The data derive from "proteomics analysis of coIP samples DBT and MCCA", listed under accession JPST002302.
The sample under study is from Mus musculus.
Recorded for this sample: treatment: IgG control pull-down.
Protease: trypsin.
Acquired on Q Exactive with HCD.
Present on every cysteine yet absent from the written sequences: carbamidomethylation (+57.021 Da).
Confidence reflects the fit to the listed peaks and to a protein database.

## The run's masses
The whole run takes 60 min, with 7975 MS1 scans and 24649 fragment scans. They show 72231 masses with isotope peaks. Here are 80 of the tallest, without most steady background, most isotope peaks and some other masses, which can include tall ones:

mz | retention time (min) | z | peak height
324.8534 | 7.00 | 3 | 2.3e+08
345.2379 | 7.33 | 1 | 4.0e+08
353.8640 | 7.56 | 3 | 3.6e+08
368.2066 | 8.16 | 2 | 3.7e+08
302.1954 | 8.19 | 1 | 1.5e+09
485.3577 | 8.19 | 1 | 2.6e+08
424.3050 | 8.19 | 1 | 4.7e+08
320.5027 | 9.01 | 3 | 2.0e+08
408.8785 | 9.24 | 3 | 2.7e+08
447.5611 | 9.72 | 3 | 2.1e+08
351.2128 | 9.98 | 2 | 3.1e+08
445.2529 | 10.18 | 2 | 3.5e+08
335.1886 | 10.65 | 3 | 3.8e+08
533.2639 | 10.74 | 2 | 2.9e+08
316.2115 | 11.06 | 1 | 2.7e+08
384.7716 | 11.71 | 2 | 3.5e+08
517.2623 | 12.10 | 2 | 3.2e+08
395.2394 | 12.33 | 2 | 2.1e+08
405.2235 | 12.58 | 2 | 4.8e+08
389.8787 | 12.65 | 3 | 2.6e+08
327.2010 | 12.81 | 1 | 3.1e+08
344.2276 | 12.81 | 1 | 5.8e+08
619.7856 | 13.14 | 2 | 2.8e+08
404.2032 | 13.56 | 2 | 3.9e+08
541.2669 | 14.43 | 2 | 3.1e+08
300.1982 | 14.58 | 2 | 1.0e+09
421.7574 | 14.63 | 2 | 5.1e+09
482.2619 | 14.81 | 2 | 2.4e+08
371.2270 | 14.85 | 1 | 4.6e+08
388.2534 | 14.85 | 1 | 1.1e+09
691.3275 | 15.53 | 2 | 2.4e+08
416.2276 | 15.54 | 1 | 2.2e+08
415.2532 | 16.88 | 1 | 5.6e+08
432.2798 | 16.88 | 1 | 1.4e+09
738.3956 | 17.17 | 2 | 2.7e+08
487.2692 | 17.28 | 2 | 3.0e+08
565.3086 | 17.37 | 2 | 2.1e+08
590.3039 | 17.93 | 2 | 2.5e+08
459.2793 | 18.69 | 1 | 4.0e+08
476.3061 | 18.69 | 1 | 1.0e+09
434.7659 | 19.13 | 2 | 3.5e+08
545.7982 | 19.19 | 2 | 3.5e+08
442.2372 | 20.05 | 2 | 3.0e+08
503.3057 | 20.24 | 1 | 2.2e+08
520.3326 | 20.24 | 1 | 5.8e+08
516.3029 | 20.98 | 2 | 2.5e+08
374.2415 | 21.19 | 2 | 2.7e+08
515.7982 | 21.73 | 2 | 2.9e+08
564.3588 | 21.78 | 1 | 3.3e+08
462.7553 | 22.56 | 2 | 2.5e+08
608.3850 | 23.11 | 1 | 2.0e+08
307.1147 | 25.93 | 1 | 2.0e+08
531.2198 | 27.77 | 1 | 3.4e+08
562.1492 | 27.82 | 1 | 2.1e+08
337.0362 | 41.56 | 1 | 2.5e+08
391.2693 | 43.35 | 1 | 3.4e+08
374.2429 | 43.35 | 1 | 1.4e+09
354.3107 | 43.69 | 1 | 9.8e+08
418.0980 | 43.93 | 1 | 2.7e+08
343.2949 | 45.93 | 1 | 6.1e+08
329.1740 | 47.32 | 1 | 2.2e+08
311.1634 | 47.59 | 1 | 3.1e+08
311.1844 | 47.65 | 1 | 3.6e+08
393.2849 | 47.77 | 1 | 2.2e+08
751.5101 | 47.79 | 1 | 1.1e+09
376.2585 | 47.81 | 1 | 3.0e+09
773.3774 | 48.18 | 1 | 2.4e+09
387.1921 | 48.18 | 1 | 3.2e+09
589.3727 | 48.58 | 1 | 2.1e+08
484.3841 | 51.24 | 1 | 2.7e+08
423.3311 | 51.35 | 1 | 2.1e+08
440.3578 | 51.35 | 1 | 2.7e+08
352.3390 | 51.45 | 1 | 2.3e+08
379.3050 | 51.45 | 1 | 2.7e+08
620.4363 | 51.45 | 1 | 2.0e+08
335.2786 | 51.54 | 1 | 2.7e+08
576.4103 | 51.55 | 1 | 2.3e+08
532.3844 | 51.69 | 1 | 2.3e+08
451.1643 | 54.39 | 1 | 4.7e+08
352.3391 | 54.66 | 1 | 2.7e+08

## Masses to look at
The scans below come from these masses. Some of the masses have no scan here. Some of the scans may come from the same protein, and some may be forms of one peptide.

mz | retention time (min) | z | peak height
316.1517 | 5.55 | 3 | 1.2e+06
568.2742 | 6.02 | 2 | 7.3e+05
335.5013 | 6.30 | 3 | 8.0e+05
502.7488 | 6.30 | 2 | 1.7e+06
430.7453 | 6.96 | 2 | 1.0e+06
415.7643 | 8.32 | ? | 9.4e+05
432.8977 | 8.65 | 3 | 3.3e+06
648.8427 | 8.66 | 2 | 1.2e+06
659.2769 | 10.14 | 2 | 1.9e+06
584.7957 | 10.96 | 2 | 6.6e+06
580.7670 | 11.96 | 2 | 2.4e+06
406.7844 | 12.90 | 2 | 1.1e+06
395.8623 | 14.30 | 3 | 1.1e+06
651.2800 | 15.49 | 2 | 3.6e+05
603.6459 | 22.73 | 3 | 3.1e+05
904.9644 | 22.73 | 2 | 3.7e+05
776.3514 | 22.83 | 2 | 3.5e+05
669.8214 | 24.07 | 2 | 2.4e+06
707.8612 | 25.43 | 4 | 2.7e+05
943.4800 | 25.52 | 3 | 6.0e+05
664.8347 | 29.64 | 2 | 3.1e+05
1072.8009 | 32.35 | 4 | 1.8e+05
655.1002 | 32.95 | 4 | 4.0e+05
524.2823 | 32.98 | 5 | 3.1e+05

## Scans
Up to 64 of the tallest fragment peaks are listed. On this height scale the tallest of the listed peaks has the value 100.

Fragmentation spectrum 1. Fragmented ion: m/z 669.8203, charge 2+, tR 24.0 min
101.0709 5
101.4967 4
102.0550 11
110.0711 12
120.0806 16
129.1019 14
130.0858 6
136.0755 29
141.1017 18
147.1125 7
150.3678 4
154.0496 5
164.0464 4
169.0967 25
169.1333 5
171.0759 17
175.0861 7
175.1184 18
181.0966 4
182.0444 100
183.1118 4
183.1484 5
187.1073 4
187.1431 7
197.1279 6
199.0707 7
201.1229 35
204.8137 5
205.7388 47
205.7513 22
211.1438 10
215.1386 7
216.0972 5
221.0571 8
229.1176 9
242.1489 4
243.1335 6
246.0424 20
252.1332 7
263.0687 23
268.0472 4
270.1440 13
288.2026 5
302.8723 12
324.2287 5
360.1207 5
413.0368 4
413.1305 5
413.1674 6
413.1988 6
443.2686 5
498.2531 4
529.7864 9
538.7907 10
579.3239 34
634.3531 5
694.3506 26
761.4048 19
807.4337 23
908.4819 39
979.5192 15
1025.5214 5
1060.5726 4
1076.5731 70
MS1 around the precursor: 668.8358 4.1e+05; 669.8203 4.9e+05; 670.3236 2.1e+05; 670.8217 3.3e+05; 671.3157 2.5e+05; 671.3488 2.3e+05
Marked peaks:
1076.5731: y10
908.4819: y8
579.3239: y5
694.3506: y6
807.4337: y7
263.0687: b2
175.1184: y1
120.0806: Imm-F
979.5192: y9
270.1440: internal PAT
538.7907: y10(2+)
529.7864: y10-18(2+)
199.0707: b2-64
252.1332: internal PAT-18
360.1207: b3
498.2531: internal PATID
Best candidate: DM(ox)PATIDSVFAR
Confidence: confident
From: Nebulette (Nebl, B7ZCI2)

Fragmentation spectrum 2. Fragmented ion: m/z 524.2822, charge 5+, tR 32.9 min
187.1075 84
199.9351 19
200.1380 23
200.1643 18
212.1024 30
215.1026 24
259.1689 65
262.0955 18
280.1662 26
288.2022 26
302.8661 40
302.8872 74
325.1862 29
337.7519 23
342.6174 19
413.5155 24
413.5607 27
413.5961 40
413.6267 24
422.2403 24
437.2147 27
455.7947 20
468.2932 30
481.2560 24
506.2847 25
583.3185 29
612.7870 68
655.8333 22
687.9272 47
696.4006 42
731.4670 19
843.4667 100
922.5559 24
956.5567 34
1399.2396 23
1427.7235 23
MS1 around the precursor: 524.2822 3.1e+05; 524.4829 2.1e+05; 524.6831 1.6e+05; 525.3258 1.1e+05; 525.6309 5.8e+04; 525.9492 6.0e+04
Marked peaks:
843.4667: y7
187.1075: a2
612.7870: b11(2+)
696.4006: y6
956.5567: y8
468.2932: y4
583.3185: y5
325.1862: internal LPN
437.2147: internal LDHA
215.1026: b2
422.2403: y7(2+)
Best candidate: DVQAM(ox)HKPVSDLPNLLFLDHALK
Confidence: probable
From: Nebulette (Nebl, B7ZCI2)

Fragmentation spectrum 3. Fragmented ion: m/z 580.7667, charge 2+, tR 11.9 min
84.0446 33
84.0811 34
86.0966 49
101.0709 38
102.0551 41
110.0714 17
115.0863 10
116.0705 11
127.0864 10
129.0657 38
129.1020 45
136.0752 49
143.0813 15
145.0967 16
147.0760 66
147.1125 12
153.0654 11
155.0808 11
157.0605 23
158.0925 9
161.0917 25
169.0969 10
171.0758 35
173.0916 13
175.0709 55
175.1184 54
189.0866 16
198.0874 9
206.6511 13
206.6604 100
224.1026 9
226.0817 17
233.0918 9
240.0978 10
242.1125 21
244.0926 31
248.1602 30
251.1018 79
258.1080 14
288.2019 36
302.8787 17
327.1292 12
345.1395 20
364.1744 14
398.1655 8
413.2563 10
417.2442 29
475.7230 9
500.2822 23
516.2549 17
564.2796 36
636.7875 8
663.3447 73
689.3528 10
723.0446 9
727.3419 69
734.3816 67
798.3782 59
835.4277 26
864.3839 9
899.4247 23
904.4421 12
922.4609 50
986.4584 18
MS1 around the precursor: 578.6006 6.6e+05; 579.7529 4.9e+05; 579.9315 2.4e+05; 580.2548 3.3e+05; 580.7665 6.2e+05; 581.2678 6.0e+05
Marked peaks:
663.3447: y5-64
727.3419: y5
734.3816: y6-64
147.0760: a2
798.3782: y6
175.0709: b2
175.1184: y1
922.4609: y8-64
86.0966: Imm-L/I
136.0752: Imm-Y
102.0551: Imm-E
564.2796: y4
288.2019: y2
84.0446: Imm-E-18
244.0926: b3-18
417.2442: y3
835.4277: y7-64
899.4247: y7
500.2822: y4-64
157.0605: b2-18
345.1395: b4-18
986.4584: y8
364.1744: y5(2+)
158.0925: y1-17
Best candidate: SSSTAYM(ox)ELR
Confidence: likely
Runners-up: SSSTAYM(ox)Q(deam)LR (unlikely)
From: Igh protein (Igh, Q6PJA7), if the peptide is right

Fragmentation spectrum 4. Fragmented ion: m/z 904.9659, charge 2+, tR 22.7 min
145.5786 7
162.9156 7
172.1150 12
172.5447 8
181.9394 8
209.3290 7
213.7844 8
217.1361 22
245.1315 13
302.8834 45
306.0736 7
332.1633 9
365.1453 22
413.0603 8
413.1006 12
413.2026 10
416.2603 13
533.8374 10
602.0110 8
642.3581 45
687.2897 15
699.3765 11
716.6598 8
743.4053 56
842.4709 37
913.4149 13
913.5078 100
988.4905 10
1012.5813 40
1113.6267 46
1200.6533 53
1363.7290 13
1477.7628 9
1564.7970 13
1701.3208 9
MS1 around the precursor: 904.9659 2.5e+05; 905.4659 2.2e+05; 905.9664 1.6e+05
Marked peaks:
913.5078: y8
743.4053: y6
1200.6533: y11
1113.6267: y10
642.3581: y5
1012.5813: y9
842.4709: y7
217.1361: a2
365.1453: internal SNY
1363.7290: y12
245.1315: b2
1564.7970: y14
416.2603: y3
1477.7628: y13
332.1633: b3
Best candidate: MLSNYSTVAVTPEIQR
Confidence: confident
From: Nebulette (Nebl, B7ZCI2)

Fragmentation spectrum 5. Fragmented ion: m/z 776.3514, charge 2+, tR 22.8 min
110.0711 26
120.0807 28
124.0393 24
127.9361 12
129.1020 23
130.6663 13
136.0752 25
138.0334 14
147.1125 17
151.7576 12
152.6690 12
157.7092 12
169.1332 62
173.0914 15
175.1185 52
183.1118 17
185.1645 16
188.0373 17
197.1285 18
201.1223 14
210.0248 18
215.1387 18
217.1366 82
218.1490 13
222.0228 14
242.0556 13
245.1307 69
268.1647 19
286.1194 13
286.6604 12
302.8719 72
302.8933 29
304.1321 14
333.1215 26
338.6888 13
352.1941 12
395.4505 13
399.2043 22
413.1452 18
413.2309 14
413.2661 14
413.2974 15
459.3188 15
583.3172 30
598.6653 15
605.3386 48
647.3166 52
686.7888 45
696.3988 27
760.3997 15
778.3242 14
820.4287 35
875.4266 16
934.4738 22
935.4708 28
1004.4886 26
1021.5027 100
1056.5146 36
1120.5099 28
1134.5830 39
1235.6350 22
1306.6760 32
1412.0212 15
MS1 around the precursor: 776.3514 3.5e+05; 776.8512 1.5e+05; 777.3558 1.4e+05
Marked peaks:
647.3166: y5
175.1185: y1
1056.5146: y9-64
583.3172: y5-64
1120.5099: y9
696.3988: y6-64
333.1215: b3
875.4266: y7
760.3997: y6
Best candidate: GM(ox)QVNMDIPDM(ox)LR
Confidence: probable
From: Nebulette (Nebl, B7ZCI2)
Likely interfering peptide: LMATLSNTNPSFVR, charge 2, m/z 775.90; its peaks: b2 245.1307, y5 605.3386, y7 820.4287, y8 934.4738, y9 1021.5027, y10 1134.5830, y11 1235.6350, y12 1306.6760

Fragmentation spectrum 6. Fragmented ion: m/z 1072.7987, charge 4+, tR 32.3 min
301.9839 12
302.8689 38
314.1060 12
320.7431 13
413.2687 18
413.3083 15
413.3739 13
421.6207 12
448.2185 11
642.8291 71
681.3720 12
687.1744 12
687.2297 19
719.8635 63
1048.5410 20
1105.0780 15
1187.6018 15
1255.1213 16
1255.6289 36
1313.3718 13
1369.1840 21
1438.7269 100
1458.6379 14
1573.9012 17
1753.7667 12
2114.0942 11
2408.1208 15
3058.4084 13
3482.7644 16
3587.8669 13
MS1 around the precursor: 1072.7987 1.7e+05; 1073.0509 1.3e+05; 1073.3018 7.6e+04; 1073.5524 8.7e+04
Marked peaks:
1438.7269: y14
642.8291: y12(2+)
719.8635: y14(2+)
1255.6289: b22(2+)
1369.1840: b24(2+)
1048.5410: b18(2+)
1573.9012: b14
1105.0780: b19(2+)
1187.6018: y11
681.3720: b12(2+)
Best candidate: LQAIHLEGEKEIVIYQ(deam)DDLEGDVQIPGPPTNVQASEVSR
Confidence: possible
From: Myomesin 2 (Myom2, Q14BI5), if the peptide is right

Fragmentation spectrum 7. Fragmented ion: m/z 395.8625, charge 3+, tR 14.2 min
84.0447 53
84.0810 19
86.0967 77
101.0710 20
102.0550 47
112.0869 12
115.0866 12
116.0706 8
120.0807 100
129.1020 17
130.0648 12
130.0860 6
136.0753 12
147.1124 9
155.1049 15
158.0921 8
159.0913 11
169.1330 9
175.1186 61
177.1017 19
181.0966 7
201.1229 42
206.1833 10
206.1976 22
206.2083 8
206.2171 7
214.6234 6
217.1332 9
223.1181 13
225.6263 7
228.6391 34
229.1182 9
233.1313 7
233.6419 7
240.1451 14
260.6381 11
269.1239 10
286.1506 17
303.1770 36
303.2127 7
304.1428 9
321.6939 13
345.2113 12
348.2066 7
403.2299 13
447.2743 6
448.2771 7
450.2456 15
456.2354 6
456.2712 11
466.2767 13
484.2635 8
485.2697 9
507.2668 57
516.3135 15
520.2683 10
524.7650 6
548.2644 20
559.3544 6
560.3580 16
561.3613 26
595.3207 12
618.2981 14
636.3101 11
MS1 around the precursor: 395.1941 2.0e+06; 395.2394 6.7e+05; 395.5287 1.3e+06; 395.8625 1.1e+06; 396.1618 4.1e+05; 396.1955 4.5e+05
Marked peaks:
86.0967: Imm-L/I
175.1186: y1
84.0447: Imm-E-18
102.0550: Imm-E
84.0810: Imm-K-17
466.2767: y3
136.0753: Imm-Y
112.0869: Imm-R-17
595.3207: y4
159.0913: Imm-W
158.0921: y1-17
233.6419: y3(2+)
233.1313: a2
303.2127: y2
Best candidate: M(ox)LSGWEYKR
Confidence: probable
From: Nebulette (Nebl, B7ZCI2)

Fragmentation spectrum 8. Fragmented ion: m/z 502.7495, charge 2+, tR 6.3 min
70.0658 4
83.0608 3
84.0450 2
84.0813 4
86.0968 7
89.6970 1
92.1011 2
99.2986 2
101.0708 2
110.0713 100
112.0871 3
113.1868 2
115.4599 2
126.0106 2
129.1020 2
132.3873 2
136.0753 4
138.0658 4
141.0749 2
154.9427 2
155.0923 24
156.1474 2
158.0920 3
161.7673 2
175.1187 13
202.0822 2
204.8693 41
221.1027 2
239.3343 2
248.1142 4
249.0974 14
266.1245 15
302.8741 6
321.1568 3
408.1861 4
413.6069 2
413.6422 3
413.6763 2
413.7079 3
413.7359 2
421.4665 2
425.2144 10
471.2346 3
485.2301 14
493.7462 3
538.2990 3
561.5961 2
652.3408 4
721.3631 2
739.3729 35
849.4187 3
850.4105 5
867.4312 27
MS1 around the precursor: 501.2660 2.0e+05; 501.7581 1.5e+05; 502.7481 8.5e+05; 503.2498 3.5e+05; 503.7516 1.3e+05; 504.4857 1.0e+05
Marked peaks:
110.0713: Imm-H
739.3729: y6
867.4312: y7
266.1245: b2
249.0974: b2-17
175.1187: y1
425.2144: y3
86.0968: Imm-L/I
850.4105: y7-17
408.1861: y3-17
652.3408: y5
248.1142: b2-18
136.0753: Imm-Y
849.4187: y7-18
538.2990: y4
493.7462: prec-18(2+)
112.0871: Imm-R-17
158.0920: y1-17
321.1568: y2-17
202.0822: internal SN
721.3631: y6-18
84.0450: Imm-Q-17
101.0708: Imm-Q
Best candidate: HQSNISYR
Confidence: confident
From: Nebulette (Nebl, B7ZCI2)

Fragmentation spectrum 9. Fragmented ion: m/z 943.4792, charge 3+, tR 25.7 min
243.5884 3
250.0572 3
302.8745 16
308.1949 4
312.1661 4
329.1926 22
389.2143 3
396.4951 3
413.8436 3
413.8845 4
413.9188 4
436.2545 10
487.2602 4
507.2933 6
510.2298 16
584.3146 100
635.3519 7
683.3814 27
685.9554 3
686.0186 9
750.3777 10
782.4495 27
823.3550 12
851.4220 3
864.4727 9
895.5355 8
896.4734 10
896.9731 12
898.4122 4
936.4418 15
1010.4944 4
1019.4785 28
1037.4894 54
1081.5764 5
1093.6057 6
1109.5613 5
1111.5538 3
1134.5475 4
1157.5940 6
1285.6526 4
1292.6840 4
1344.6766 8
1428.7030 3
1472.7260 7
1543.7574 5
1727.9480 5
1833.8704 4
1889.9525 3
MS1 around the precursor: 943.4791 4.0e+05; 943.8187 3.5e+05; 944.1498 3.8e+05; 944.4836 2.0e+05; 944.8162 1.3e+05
Marked peaks:
584.3146: y6
1037.4894: b10
1019.4785: b10-18
683.3814: y7
782.4495: y8
329.1926: y3
510.2298: b5
936.4418: b9
896.9731: y17(2+) isotope
823.3550: b8
436.2545: internal PPIQ
896.4734: y17(2+)
864.4727: y17-64(2+)
895.5355: y9
1344.6766: b13
1472.7260: b14
635.3519: internal PPIQAQ
1157.5940: y11
507.2933: internal PPIQA
1727.9480: y17-64
1543.7574: b15
312.1661: y3-17
308.1949: internal PPI
1134.5475: b11
487.2602: y5
1285.6526: y12
Best candidate: HGLSDPSEITPPIQAQDM(ox)IVVPSAPGR
Confidence: confident
From: Myomesin 2 (Myom2, Q14BI5)

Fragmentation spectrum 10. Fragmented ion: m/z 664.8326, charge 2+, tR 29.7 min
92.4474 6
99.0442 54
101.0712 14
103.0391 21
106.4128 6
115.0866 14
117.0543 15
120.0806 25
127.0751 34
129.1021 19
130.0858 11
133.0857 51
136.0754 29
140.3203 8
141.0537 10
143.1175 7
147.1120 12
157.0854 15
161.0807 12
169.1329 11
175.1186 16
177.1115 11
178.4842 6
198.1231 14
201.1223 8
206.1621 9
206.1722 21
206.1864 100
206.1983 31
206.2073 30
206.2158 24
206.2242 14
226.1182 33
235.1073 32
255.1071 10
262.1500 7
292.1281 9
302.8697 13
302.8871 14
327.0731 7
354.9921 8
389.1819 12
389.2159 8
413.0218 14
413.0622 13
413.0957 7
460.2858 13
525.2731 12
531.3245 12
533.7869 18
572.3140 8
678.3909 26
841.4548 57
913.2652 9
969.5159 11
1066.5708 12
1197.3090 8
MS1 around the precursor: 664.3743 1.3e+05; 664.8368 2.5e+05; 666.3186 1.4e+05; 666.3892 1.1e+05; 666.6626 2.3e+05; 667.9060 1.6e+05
Marked peaks:
841.4548: y7
235.1073: a2
136.0754: Imm-Y
678.3909: y6
120.0806: Imm-F
533.7869: y9(2+)
175.1186: y1
101.0712: Imm-Q
460.2858: y4
1066.5708: y9
531.3245: y5
525.2731: y9-17(2+)
389.1819: internal PQY
969.5159: y8
262.1500: y2
Best candidate: DFPQYFAVVSR
Confidence: confident
From: Ankyrin-2 (Ank2, Q8C8R3) (or a close relative)

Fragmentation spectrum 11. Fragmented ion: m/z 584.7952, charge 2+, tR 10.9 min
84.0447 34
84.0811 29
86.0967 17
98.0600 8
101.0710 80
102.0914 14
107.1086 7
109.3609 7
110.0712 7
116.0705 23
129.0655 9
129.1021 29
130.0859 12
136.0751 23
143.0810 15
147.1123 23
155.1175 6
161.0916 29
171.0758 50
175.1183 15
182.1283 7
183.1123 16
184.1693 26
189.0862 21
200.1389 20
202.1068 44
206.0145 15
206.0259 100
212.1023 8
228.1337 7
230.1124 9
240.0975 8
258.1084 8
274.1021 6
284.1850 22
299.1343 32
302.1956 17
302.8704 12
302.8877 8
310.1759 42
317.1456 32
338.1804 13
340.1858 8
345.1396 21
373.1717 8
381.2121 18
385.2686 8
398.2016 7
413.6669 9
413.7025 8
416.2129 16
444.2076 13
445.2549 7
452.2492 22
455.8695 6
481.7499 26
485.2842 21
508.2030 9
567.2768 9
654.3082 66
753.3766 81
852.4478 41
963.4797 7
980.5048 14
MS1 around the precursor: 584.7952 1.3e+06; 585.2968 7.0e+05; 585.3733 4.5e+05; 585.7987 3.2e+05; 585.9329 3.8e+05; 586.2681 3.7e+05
Marked peaks:
753.3766: y7
101.0710: Imm-Q
654.3082: y6
171.0758: b2-18
310.1759: y2
852.4478: y8
84.0447: Imm-Q-17
299.1343: b3-18
317.1456: b3
129.1021: y1-18
161.0916: a2
84.0811: Imm-K-17
481.7499: y9-18(2+)
136.0751: Imm-Y
147.1123: y1
452.2492: y4
345.1396: internal SDAA
189.0862: b2
200.1389: internal QV-28
381.2121: y3
416.2129: b4
143.0810: internal AA
980.5048: y9
130.0859: y1-17
230.1124: internal TQ
567.2768: y5
212.1023: internal TQ-18
373.1717: internal VSDA
258.1084: internal DAA
398.2016: b4-18
963.4797: y9-17
228.1337: internal QV
274.1021: internal SDA
Best candidate: STQVVSDAAYK
Confidence: confident
From: Nebulette (Nebl, B7ZCI2)

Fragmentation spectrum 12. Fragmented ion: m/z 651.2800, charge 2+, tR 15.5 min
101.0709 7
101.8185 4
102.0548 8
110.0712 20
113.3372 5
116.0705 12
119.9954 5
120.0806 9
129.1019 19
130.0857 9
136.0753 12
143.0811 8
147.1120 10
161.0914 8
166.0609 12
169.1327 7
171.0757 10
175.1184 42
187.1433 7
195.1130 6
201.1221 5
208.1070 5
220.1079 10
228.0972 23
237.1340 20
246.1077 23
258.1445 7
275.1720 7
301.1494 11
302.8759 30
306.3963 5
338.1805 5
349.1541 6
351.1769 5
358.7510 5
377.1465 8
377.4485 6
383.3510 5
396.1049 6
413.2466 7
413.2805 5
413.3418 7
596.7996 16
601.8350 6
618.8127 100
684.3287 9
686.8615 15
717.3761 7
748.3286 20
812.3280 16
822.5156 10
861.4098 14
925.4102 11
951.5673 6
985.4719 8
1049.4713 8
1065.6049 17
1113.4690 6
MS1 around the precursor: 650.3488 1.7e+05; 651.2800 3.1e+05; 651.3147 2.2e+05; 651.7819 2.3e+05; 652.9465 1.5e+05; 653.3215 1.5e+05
Marked peaks:
175.1184: y1
228.0972: b3-18
246.1077: b3
748.3286: y6-64
812.3280: y6
861.4098: y7-64
925.4102: y7
171.0757: b2-18
161.0914: a2
1049.4713: y9-64
102.0548: Imm-E
377.1465: b4
1113.4690: y9
349.1541: a4
Best candidate: STGMIEM(ox)VM(ox)DR
Confidence: confident
From: Myomesin 2 (Myom2, Q14BI5)

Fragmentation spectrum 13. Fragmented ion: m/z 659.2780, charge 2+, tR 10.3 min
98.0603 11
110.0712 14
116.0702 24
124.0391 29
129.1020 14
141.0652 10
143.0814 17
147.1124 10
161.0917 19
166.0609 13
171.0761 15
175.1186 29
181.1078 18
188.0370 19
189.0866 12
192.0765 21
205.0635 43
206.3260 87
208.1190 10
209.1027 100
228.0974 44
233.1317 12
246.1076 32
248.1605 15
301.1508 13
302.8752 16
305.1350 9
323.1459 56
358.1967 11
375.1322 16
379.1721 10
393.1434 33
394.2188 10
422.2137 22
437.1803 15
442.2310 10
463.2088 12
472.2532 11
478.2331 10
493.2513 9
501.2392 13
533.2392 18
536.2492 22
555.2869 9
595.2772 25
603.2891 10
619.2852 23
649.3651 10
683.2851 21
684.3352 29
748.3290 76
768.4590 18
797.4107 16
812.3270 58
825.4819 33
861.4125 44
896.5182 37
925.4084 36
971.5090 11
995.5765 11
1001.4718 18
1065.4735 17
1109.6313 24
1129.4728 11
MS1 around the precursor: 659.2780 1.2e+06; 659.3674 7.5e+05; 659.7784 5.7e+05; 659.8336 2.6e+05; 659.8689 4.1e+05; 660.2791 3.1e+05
Against scan 12, this peptide measures about 16.00 Da heavier. The peaks in common include scan 12's b3, y1, y6 and y7. Moved by the same mass: that scan's b4 to 393.1434, y9 to 1129.4728.
Marked peaks:
812.3270: y6
228.0974: b3-18
925.4084: y7
393.1434: b4
246.1076: b3
175.1186: y1
683.2851: y5
161.0917: a2
1065.4735: y9-64
375.1322: b4-18
171.0761: b2-18
189.0866: b2
463.2088: y7(2+)
1129.4728: y9
442.2310: b5-64
Best candidate: STGM(ox)IEMVM(diox)DR
Confidence: possible
Runners-up: STGM(ox)IEM(diox)VMDR (possible)
From: Myomesin 2 (Myom2, Q14BI5)

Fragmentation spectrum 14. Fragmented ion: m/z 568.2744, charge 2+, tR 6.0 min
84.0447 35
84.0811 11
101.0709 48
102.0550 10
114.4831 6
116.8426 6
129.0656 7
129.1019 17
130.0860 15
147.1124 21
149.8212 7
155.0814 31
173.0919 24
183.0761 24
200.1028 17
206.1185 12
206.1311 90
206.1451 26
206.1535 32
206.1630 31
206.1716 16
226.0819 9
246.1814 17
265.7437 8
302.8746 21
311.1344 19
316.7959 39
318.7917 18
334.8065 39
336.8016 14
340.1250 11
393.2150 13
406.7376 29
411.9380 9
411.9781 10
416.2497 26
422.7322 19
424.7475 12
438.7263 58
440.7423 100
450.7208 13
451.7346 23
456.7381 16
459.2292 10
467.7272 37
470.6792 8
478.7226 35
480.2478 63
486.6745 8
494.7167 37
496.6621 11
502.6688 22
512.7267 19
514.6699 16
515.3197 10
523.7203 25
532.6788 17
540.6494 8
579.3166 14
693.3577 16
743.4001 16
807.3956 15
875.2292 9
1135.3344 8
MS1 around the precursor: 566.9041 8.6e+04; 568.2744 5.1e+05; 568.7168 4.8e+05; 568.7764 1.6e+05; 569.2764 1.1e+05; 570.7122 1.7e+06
Marked peaks:
480.2478: y4
101.0709: Imm-Q
84.0447: Imm-E-18
416.2497: y4-64
183.0761: b2-18
173.0919: a2
147.1124: y1
311.1344: b3-18
129.1019: y1-18
246.1814: y2
693.3577: y6
743.4001: y7-64
130.0860: y1-17
807.3956: y7
579.3166: y5
393.2150: y3
84.0811: Imm-K-17
459.2292: y8-18(2+)
515.3197: y5-64
102.0550: a1
Best candidate: EAQNNVSM(ox)VK
Confidence: confident
From: Nebulette (Nebl, B7ZCI2)

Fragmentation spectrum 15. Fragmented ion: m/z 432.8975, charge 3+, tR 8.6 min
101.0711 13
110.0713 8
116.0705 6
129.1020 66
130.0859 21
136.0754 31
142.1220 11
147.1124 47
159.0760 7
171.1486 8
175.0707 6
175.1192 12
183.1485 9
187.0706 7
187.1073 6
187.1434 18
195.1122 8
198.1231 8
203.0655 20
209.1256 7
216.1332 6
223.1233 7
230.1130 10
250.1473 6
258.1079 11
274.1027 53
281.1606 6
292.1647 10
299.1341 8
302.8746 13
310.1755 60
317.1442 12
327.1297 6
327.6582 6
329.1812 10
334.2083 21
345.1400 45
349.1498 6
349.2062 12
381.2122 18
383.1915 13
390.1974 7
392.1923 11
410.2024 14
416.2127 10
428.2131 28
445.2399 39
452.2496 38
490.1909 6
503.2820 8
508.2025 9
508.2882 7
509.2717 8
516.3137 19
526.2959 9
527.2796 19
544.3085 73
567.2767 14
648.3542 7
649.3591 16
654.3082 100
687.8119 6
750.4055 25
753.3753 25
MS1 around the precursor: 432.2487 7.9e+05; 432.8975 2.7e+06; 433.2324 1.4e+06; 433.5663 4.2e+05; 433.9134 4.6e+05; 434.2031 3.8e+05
Against scan 11, this peptide measures about 128.09 Da heavier. Shared peaks include that scan's y1, y2, y3, y4, y5, y6 and y7. Shifted by that mass: scan 11's b3 to 445.2399 (b4 here), b4 to 544.3085 (b5 here).
Marked peaks:
654.3082: y6
544.3085: b5
129.1020: y1-18
310.1755: y2
274.1027: internal SDA
147.1124: y1
345.1400: internal SDAA
445.2399: b4
452.2496: y4
136.0754: Imm-Y
428.2131: b4-17
753.3753: y7
130.0859: y1-17
203.0655: internal SD
516.3137: a5
527.2796: b5-17
381.2122: y3
567.2767: y5
101.0711: Imm-Q
317.1442: internal STQ
258.1079: internal DAA
292.1647: y2-18
416.2127: internal STQV
329.1812: internal TQV
230.1130: internal TQ
526.2959: b5-18
299.1341: internal STQ-18
198.1231: b2-18
187.0706: internal DA
223.1233: b4(2+)
390.1974: y11(3+)
159.0760: internal DA-28
187.1073: internal VS
327.6582: y6(2+)
216.1332: b2
175.0707: internal SD-28
Best candidate: KSTQVVSDAAYK
Confidence: confident
From: Nebulette (Nebl, B7ZCI2)

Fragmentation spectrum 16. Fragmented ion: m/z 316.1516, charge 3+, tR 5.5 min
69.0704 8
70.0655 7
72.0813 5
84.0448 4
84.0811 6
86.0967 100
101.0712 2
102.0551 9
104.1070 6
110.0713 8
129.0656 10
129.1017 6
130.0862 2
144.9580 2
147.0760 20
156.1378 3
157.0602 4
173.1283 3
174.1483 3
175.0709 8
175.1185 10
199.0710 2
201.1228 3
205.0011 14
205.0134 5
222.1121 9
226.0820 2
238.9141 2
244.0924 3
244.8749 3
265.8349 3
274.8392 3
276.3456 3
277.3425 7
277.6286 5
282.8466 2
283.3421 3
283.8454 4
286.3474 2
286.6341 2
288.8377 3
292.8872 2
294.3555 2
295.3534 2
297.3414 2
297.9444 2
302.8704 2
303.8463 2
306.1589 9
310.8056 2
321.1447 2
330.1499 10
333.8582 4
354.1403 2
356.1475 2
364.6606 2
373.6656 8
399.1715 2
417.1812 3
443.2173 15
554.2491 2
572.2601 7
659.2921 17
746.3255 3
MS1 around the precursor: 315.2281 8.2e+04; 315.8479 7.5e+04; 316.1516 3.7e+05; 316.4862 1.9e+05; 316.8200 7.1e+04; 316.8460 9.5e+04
Marked peaks:
86.0967: Imm-L/I
147.0760: internal SS-28
659.2921: y5
443.2173: y3
175.1185: y1
330.1499: y5(2+)
102.0551: Imm-E
222.1121: y3(2+)
306.1589: y2
373.6656: y6(2+)
175.0709: internal SS
110.0713: Imm-H
572.2601: y4
277.6286: y4-18(2+)
157.0602: internal SS-18
84.0448: Imm-E-18
173.1283: a2
417.1812: y7(2+)
746.3255: y6
201.1228: b2
321.1447: b6(2+)
354.1403: internal SEH
286.6341: y4(2+)
364.6606: y6-18(2+)
554.2491: y4-18
Best candidate: ISSSEHMR
Confidence: confident
From: Myomesin 2 (Myom2, Q14BI5)

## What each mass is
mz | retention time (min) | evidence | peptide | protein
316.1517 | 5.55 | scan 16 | ISSSEHMR | Myom2
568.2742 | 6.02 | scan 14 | EAQNNVSM(ox)VK | Nebl
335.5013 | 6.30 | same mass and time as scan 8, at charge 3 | HQSNISYR | Nebl
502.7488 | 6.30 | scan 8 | HQSNISYR | Nebl
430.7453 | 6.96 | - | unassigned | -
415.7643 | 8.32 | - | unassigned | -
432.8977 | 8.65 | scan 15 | KSTQVVSDAAYK | Nebl
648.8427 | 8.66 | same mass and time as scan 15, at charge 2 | KSTQVVSDAAYK | Nebl
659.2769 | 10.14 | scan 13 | STGM(ox)IEMVM(diox)DR (site uncertain) | Myom2
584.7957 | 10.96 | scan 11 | STQVVSDAAYK | Nebl
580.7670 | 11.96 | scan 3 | SSSTAYM(ox)ELR (uncertain) | Igh, if the peptide is right
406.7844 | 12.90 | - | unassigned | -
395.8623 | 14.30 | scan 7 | M(ox)LSGWEYKR | Nebl
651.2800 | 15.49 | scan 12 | STGMIEM(ox)VM(ox)DR | Myom2
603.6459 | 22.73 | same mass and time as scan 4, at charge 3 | MLSNYSTVAVTPEIQR | Nebl
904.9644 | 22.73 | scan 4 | MLSNYSTVAVTPEIQR | Nebl
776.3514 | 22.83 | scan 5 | GM(ox)QVNMDIPDM(ox)LR | Nebl
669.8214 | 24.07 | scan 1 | DM(ox)PATIDSVFAR | Nebl
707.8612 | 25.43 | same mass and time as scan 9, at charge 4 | HGLSDPSEITPPIQAQDM(ox)IVVPSAPGR | Myom2
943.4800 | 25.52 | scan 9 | HGLSDPSEITPPIQAQDM(ox)IVVPSAPGR | Myom2
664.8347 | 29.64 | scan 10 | DFPQYFAVVSR | Ank2 (or a close relative)
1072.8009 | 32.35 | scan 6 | LQAIHLEGEKEIVIYQ(deam)DDLEGDVQIPGPPTNVQASEVSR (only a guess) | Myom2, if the peptide is right
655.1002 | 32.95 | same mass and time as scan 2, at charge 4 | DVQAM(ox)HKPVSDLPNLLFLDHALK | Nebl
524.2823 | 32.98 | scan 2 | DVQAM(ox)HKPVSDLPNLLFLDHALK | Nebl

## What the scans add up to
- Scans 1, 2, 4, 5, 7, 8, 11, 14 and 15: 9 peptides of Nebulette (Nebl, B7ZCI2). These scans cover residues 104-115, 157-164, 272-294, 298-306, 535-547, 567-582, 775-784 and 811-822 of its 1014 residues.
- Scans 9, 12, 13 and 16: 3 peptides of Myomesin 2 (Myom2, Q14BI5). These scans cover residues 591-617, 1069-1079 and 1271-1278 of its 1463 residues. Scan 6 may belong here too.